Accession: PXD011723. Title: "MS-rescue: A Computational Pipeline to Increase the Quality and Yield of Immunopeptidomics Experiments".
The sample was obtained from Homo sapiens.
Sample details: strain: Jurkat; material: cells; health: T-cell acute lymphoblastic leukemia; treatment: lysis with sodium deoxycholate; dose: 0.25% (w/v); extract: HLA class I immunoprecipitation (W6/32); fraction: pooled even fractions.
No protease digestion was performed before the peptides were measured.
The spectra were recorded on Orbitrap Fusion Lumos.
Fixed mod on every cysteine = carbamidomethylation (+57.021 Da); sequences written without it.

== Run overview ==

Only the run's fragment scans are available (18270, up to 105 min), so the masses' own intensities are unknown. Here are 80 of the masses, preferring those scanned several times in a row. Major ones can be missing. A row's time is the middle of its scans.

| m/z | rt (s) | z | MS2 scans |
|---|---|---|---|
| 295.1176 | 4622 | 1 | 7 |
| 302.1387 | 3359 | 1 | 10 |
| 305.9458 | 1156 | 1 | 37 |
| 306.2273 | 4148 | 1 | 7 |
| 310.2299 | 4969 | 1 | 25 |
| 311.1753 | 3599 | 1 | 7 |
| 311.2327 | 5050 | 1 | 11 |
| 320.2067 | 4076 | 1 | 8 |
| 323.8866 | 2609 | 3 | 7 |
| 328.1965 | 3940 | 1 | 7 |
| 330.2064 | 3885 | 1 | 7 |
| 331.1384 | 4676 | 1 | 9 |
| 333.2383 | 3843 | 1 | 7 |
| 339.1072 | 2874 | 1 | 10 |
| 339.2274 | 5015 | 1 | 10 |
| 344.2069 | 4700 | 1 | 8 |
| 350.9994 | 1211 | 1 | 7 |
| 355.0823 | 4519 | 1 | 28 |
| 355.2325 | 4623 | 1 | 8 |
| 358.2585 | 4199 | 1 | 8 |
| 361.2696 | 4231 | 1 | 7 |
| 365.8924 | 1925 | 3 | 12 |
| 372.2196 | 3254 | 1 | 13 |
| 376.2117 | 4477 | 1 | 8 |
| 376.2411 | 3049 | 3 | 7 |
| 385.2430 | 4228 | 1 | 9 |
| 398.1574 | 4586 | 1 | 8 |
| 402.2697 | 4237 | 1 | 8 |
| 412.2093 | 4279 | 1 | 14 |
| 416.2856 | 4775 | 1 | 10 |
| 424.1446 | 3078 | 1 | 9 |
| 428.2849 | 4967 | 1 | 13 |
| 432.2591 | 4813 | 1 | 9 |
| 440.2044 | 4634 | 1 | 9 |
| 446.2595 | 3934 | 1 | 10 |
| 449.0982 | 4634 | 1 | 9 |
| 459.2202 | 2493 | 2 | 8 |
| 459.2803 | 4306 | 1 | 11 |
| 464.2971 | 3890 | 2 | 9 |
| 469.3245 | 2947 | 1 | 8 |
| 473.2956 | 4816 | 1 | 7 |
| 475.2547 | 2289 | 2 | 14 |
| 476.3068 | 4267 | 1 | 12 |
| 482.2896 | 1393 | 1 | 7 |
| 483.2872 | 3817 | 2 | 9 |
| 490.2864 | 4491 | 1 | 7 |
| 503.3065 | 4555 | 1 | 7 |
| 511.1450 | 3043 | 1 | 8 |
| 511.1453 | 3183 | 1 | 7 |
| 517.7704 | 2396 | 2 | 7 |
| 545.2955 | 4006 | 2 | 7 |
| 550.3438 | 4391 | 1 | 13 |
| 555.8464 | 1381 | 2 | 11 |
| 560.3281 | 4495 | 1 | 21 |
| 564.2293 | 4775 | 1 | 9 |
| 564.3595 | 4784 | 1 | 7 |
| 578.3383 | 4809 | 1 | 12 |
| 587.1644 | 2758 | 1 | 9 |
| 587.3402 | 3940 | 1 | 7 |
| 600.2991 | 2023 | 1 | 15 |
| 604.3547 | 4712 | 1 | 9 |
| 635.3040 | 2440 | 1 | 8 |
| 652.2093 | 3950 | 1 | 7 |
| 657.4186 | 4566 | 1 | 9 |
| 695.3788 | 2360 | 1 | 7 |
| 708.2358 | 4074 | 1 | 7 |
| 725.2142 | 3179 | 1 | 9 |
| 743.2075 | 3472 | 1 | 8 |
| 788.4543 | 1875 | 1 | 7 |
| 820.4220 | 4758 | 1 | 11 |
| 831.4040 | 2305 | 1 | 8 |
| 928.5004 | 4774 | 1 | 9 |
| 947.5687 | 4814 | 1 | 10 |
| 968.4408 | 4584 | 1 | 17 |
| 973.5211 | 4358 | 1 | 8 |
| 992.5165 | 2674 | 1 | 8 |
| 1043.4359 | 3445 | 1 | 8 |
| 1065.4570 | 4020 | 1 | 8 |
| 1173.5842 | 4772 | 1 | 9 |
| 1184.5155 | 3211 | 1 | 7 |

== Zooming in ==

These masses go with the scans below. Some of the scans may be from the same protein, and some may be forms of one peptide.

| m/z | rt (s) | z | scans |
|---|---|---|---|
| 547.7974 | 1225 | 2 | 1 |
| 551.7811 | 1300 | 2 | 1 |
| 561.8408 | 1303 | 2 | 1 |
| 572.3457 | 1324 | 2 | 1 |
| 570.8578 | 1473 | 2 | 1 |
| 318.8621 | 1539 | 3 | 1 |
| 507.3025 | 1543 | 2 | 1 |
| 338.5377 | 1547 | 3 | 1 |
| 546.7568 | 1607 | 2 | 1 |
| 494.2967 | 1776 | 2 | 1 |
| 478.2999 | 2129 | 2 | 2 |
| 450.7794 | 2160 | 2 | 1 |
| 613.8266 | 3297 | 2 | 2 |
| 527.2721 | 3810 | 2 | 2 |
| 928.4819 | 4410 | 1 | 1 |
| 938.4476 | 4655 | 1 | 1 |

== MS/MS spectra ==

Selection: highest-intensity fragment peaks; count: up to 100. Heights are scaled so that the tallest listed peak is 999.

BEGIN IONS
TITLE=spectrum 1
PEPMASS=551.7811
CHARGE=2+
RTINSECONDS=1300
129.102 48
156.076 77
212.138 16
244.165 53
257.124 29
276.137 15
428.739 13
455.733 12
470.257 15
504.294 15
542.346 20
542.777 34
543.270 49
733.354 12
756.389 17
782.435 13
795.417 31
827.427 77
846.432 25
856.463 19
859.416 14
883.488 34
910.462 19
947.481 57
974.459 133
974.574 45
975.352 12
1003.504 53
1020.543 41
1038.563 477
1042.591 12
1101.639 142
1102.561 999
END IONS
Interpretation: KM(+15.99)AEEKLTH, very high
Fragment assignments: 156.076 [y1]; 212.138 [b2-CH4SO]; 257.124 [y2]; 276.137 [b2]; 542.777 [prec-H2O²⁺]; 543.270 [prec-NH3²⁺]; 733.354 [b6]; 756.389 [y6]; 782.435 [b7-CH4SO]; 827.427 [y7]; 846.432 [b7]; 883.488 [b8-CH4SO]; 910.462 [y8-CH4SO]; 947.481 [b8]; 974.459 [y8]; 1102.561 [prec]

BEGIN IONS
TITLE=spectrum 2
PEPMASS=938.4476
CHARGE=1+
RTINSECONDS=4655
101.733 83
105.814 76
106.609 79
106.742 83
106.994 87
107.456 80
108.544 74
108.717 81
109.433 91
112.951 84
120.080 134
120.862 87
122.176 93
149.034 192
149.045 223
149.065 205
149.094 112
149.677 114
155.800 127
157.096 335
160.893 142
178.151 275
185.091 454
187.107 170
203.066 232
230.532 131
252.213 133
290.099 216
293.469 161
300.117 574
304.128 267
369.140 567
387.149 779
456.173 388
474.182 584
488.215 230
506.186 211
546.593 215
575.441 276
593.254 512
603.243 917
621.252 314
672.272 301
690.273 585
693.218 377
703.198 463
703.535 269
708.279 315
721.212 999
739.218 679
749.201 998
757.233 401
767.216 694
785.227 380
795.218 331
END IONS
Interpretation: SPSDSFSVL, very high
Fragment assignments: 120.080 [immonium F]; 157.096 [a2]; 185.091 [b2]; 290.099 [int. SDS]; 300.117 [int. PSD]; 369.140 [b4-H2O]; 387.149 [b4]; 456.173 [b5-H2O]; 474.182 [b5]; 593.254 [a6]; 603.243 [b6-H2O]; 621.252 [b6]; 690.273 [b7-H2O]; 708.279 [b7]

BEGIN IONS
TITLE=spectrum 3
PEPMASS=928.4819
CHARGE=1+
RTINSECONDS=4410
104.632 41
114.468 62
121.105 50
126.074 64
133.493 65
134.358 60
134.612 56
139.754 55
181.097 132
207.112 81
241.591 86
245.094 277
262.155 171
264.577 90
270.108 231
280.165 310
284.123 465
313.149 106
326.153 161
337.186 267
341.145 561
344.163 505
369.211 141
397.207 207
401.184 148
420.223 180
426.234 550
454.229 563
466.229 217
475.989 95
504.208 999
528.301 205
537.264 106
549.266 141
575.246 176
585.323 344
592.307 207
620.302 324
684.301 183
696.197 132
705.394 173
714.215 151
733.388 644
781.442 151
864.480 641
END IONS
Interpretation: M(+15.99)PVGPDAIL, very high
Fragment assignments: 181.097 [b2-CH4SO]; 245.094 [b2]; 280.165 [b3-CH4SO]; 337.186 [b4-CH4SO]; 344.163 [b3]; 401.184 [b4]; 528.301 [y5]; 549.266 [b6-CH4SO]; 585.323 [y6]; 620.302 [b7-CH4SO]; 684.301 [b7]; 733.388 [b8-CH4SO]; 781.442 [y8]; 864.480 [prec-CH4SO]

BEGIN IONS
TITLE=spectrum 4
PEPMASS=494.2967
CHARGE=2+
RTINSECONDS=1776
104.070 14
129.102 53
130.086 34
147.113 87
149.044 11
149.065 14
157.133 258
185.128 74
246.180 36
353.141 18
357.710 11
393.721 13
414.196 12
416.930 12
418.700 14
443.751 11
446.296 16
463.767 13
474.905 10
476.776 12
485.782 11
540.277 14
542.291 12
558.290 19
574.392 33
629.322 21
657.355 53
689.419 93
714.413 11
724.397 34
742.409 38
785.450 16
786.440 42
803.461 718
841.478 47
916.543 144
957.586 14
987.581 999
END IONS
Interpretation: AINDKSIVK, very high
Fragment assignments: 129.102 [y1-H2O]; 130.086 [y1-NH3]; 147.113 [y1]; 157.133 [a2]; 185.128 [b2]; 246.180 [y2]; 393.721 [y7-NH3²⁺]; 414.196 [b4]; 446.296 [y4]; 485.782 [prec-NH3²⁺]; 542.291 [b5]; 574.392 [y5]; 629.322 [b6]; 689.419 [y6]; 714.413 [a7]; 724.397 [b7-H2O]; 742.409 [b7]; 785.450 [y7-H2O]; 786.440 [y7-NH3]; 803.461 [y7]; 841.478 [b8]; 916.543 [y8]; 987.581 [prec]

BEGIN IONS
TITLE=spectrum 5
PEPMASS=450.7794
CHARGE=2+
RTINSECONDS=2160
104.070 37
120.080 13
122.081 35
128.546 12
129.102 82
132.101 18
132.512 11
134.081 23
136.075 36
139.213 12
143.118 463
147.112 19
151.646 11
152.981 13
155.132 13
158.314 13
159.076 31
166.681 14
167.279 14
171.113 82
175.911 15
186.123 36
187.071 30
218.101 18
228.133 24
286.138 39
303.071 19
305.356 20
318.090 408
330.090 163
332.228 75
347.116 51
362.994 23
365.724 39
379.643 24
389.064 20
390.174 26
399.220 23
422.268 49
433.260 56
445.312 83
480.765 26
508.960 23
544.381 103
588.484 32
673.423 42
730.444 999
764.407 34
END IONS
Interpretation: GIGEVLGKK, very high
Fragment assignments: 129.102 [y1-H2O]; 143.118 [a2]; 147.112 [y1]; 159.076 [int. GE-CO]; 171.113 [b2]; 186.123 [int. GK]; 187.071 [int. GE]; 228.133 [b3]; 286.138 [int. GEV]; 332.228 [y3]; 365.724 [y7²⁺]; 399.220 [int. IGEV]; 422.268 [y8²⁺]; 445.312 [y4]; 544.381 [y5]; 673.423 [y6]; 730.444 [y7]

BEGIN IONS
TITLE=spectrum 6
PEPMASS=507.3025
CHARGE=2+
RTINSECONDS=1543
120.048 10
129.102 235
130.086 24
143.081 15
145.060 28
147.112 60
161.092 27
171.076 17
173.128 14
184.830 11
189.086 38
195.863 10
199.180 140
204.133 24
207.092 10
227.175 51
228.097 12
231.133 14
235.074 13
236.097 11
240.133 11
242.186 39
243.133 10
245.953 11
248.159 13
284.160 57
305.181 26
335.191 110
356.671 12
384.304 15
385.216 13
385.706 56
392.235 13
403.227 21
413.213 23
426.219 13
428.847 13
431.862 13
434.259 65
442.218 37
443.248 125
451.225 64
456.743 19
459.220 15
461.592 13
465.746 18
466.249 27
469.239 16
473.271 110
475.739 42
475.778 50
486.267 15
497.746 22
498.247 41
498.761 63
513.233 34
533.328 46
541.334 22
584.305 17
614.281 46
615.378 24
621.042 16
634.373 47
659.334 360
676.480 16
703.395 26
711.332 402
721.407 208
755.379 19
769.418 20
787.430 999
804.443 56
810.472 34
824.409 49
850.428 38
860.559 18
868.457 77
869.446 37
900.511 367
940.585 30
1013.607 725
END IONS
Interpretation: ILKGEPATGK, very high
Fragment assignments: 129.102 [y1-H2O]; 130.086 [y1-NH3]; 147.112 [y1]; 199.180 [a2]; 204.133 [y2]; 227.175 [b2]; 242.186 [int. LK]; 305.181 [y3]; 385.216 [y8-H2O²⁺]; 385.706 [y8-NH3²⁺]; 473.271 [y5]; 541.334 [b5]; 584.305 [y6-H2O]; 659.334 [y7]; 769.418 [y8-H2O]; 787.430 [y8]; 810.472 [b8]; 900.511 [y9]
Further peaks fit a co-eluting peptide: GSM(+15.99)STVVSTK [z=2] - 145.060 [b2]; 248.159 [y2]; 335.191 [y3]; 434.259 [y4]; 533.328 [y5]; 634.373 [y6]; 721.407 [y7]

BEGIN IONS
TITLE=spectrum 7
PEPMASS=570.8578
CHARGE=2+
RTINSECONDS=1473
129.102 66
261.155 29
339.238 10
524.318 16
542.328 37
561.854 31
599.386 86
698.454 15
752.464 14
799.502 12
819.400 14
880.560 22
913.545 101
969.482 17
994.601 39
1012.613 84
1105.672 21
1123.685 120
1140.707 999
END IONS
Interpretation: KVNTVPLKNK, very high
Fragment assignments: 129.102 [y1-H2O]; 261.155 [y2]; 339.238 [int. PLK]; 524.318 [b5-H2O]; 542.328 [b5]; 561.854 [prec-H2O²⁺]; 599.386 [y5]; 698.454 [y6]; 752.464 [b7]; 799.502 [y7]; 880.560 [b8]; 913.545 [y8]; 994.601 [b9]; 1012.613 [y9]; 1140.707 [prec]

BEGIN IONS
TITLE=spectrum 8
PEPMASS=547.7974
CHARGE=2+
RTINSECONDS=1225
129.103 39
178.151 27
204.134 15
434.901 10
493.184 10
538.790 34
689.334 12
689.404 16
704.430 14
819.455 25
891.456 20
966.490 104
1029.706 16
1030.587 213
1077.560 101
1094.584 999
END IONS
Interpretation: KM(+15.99)DAKTTVGK, high
Fragment assignments: 129.103 [y1-H2O]; 204.134 [y2]; 538.790 [prec-H2O²⁺]; 704.430 [y7]; 819.455 [y8]; 891.456 [b8]; 966.490 [y9]; 1094.584 [prec]

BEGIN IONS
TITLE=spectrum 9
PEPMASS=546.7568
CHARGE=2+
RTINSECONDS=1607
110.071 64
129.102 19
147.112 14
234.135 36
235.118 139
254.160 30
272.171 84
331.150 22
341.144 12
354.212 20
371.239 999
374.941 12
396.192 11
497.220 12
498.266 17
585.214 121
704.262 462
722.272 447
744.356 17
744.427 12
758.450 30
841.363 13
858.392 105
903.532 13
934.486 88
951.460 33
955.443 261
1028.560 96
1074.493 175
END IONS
Interpretation: HPNEEDPRV, very high
Fragment assignments: 110.071 [immonium H]; 235.118 [b2]; 254.160 [int. PR]; 331.150 [b3-H2O]; 341.144 [int. PNE]; 354.212 [y3-NH3]; 371.239 [y3]; 585.214 [int. PNEED]; 704.262 [b6-H2O]; 722.272 [b6]; 744.356 [y6]; 841.363 [y7-NH3]; 858.392 [y7]; 955.443 [y8]

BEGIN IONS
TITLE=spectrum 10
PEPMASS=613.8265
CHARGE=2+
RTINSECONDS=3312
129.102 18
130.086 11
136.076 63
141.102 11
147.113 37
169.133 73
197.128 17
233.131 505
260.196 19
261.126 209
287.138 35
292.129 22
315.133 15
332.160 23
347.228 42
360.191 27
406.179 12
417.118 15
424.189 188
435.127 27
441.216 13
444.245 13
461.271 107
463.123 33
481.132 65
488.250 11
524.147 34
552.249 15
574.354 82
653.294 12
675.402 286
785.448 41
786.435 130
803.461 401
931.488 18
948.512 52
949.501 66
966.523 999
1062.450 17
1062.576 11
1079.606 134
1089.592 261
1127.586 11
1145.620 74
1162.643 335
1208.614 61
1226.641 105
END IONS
Interpretation: M(+15.99)LYQTINSLK, very high
Fragment assignments: 129.102 [y1-H2O]; 130.086 [y1-NH3]; 136.076 [immonium Y]; 147.113 [y1]; 197.128 [b2-CH4SO]; 233.131 [a2]; 260.196 [y2]; 261.126 [b2]; 292.129 [int. YQ]; 347.228 [y3]; 360.191 [b3-CH4SO]; 406.179 [b3-H2O]; 424.189 [b3]; 444.245 [y4-NH3]; 461.271 [y4]; 488.250 [b4-CH4SO]; 552.249 [b4]; 574.354 [y5]; 653.294 [b5]; 675.402 [y6]; 785.448 [y7-H2O]; 786.435 [y7-NH3]; 803.461 [y7]; 948.512 [y8-H2O]; 949.501 [y8-NH3]; 966.523 [y8]; 1062.576 [y9-NH3]; 1079.606 [y9]; 1226.641 [prec]

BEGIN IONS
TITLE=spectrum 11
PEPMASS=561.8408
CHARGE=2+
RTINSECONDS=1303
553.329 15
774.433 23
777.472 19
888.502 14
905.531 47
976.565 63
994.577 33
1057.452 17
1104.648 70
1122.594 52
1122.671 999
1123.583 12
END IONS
Interpretation: RLLKEHQAK, high
Fragment assignments: 553.329 [prec-NH3²⁺]; 777.472 [b6]; 888.502 [b7-NH3]; 905.531 [b7]; 976.565 [b8]; 1122.671 [prec]

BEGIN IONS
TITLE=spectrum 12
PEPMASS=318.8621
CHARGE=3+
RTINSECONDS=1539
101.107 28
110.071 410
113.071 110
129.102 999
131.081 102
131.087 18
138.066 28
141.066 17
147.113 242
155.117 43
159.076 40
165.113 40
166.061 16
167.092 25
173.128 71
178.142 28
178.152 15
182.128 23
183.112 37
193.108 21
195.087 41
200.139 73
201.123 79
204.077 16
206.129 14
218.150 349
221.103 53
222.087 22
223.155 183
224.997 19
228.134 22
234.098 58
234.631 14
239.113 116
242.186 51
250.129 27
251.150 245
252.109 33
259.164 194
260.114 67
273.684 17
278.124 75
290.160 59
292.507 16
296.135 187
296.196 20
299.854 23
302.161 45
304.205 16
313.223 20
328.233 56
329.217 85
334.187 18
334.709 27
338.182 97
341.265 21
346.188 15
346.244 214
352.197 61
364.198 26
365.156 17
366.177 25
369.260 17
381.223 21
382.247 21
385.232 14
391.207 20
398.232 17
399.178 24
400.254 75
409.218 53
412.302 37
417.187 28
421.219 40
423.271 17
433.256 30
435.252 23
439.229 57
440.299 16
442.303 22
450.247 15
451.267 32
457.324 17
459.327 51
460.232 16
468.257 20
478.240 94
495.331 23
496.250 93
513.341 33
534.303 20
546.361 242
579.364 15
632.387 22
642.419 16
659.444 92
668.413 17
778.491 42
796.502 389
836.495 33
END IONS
Interpretation: GTHLSLKAK, very high
Fragment assignments: 101.107 [immonium K]; 110.071 [immonium H]; 129.102 [y1-H2O]; 131.081 [a2]; 141.066 [b2-H2O]; 147.113 [y1]; 159.076 [b2]; 165.113 [y3-NH3²⁺]; 200.139 [y2-H2O]; 201.123 [y2-NH3]; 218.150 [y2]; 221.103 [int. TH-H2O]; 223.155 [int. HL-CO]; 239.113 [int. TH]; 242.186 [int. LK]; 251.150 [int. HL]; 273.684 [y5²⁺]; 278.124 [b3-H2O]; 296.135 [b3]; 299.854 [y8³⁺]; 313.223 [int. LKA]; 328.233 [y3-H2O]; 329.217 [y3-NH3]; 334.187 [int. THL-H2O]; 338.182 [int. HLS]; 346.244 [y3]; 352.197 [int. THL]; 381.223 [a4]; 391.207 [b4-H2O]; 400.254 [int. SLKA]; 409.218 [b4]; 439.229 [int. THLS]; 442.303 [y4-NH3]; 451.267 [int. HLSL]; 459.327 [y4]; 468.257 [a5]; 478.240 [b5-H2O]; 496.250 [b5]; 546.361 [y5]; 642.419 [y6-NH3]; 659.444 [y6]; 778.491 [y7-H2O]; 796.502 [y7]

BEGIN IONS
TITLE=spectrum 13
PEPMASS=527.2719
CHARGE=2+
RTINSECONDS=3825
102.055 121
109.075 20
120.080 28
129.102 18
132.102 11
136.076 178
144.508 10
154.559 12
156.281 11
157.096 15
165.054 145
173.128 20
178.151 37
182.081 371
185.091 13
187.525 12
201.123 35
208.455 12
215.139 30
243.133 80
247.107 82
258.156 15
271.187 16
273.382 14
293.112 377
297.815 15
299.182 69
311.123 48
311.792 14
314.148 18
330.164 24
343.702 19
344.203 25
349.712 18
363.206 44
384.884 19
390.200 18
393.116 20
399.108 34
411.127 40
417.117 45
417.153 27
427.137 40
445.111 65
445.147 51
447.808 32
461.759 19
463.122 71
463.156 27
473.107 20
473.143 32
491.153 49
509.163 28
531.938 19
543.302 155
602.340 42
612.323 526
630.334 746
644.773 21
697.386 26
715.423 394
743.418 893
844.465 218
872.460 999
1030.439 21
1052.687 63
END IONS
Interpretation: RAAPFSLEY, high
Fragment assignments: 102.055 [immonium E]; 120.080 [immonium F]; 136.076 [immonium Y]; 173.128 [int. SL-CO]; 182.081 [y1]; 201.123 [int. SL]; 215.139 [int. LE-CO]; 243.133 [int. LE]; 271.187 [a3]; 293.112 [y2-H2O]; 299.182 [b3]; 311.123 [y2]; 330.164 [int. SLE]; 363.206 [b7-H2O²⁺]; 543.302 [b5]; 602.340 [a6]; 612.323 [b6-H2O]; 630.334 [b6]; 715.423 [a7]; 743.418 [b7]; 844.465 [a8]; 872.460 [b8]

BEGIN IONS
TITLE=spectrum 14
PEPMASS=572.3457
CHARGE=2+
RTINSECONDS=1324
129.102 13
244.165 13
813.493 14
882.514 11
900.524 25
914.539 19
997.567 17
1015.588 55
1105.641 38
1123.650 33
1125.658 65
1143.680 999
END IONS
Interpretation: KTVSRIQSPK, high
Fragment assignments: 129.102 [y1-H2O]; 244.165 [y2]; 813.493 [b7]; 882.514 [b8-H2O]; 900.524 [b8]; 914.539 [y8]; 1015.588 [y9]; 1143.680 [prec]

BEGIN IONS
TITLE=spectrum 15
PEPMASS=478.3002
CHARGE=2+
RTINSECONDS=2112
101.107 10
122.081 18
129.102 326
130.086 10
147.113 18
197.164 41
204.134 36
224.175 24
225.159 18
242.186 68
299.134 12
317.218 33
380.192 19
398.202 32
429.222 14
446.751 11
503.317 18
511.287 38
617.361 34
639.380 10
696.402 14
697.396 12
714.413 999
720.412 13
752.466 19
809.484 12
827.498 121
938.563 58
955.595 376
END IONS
Interpretation: KLPNSVLGK, very high
Fragment assignments: 101.107 [a1]; 129.102 [y1-H2O]; 130.086 [y1-NH3]; 147.113 [y1]; 204.134 [y2]; 224.175 [b2-H2O]; 225.159 [b2-NH3]; 242.186 [b2]; 299.134 [int. PNS]; 317.218 [y3]; 398.202 [int. PNSV]; 503.317 [y5]; 511.287 [int. PNSVL]; 617.361 [y6]; 639.380 [b6]; 696.402 [y7-H2O]; 714.413 [y7]; 752.466 [b7]; 809.484 [b8]; 827.498 [y8]; 955.595 [prec]

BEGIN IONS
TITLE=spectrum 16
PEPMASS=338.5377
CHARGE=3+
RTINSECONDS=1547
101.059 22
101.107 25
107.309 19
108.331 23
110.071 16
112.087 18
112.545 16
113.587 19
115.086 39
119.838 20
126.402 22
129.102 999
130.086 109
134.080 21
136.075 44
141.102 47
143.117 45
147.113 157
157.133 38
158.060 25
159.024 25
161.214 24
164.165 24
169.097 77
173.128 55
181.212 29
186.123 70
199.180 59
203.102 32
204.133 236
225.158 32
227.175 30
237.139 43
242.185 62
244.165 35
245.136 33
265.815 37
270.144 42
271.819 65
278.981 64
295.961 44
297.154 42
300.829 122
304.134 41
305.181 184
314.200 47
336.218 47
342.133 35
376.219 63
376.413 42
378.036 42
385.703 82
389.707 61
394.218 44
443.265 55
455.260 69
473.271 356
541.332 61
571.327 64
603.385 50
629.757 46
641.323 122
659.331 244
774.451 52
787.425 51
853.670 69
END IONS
Same neutral mass as scan 6, in a different charge state and at about the same time. The peaks in common include that scan's b2, b5, y1, y2, y3, y5, y7 and y8.
Interpretation: ILKGEPATGK, very high
Fragment assignments: 101.107 [immonium K]; 129.102 [y1-H2O]; 130.086 [y1-NH3]; 147.113 [y1]; 186.123 [y2-H2O]; 199.180 [a2]; 204.133 [y2]; 227.175 [b2]; 237.139 [y5²⁺]; 270.144 [int. PAT]; 305.181 [y3]; 376.219 [y4]; 385.703 [y8-NH3²⁺]; 394.218 [y8²⁺]; 455.260 [y5-H2O]; 473.271 [y5]; 541.332 [b5]; 641.323 [y7-H2O]; 659.331 [y7]; 787.425 [y8]

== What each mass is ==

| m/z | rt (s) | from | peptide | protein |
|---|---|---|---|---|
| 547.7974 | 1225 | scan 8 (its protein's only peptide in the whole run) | KM(+15.99)DAKTTVGK | FNBP1L (rests on one peptide) |
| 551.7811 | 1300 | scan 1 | KM(+15.99)AEEKLTH | STMN1 |
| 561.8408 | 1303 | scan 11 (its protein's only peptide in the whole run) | RLLKEHQAK | BLOC1S1 (rests on one peptide) |
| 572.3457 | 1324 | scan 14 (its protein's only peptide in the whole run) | KTVSRIQSPK | NEMP1 (rests on one peptide) |
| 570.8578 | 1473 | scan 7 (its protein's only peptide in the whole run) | KVNTVPLKNK | TBC1D22B (rests on one peptide) |
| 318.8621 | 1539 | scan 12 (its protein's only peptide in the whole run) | GTHLSLKAK | DHX35 (rests on one peptide) |
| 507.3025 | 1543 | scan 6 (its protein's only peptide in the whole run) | ILKGEPATGK | NSF (rests on one peptide) |
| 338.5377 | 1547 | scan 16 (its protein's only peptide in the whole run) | ILKGEPATGK | NSF (rests on one peptide) |
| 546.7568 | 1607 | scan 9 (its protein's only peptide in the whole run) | HPNEEDPRV | UBR2 (rests on one peptide) |
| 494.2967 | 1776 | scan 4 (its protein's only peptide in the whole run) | AINDKSIVK | HAUS8 (rests on one peptide) |
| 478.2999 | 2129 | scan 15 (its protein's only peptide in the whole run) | KLPNSVLGK | EHD3 (or a close relative) (rests on one peptide) |
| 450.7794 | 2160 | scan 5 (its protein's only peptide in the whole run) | GIGEVLGKK | BANF1 (rests on one peptide) |
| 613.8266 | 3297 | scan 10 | M(+15.99)LYQTINSLK | CHI3L2 |
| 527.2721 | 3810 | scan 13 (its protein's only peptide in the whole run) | RAAPFSLEY | PPA1 (rests on one peptide) |
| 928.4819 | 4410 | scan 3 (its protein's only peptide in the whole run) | M(+15.99)PVGPDAIL | BAG6 (rests on one peptide) |
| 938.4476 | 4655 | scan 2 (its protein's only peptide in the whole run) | SPSDSFSVL | VPS13A (rests on one peptide) |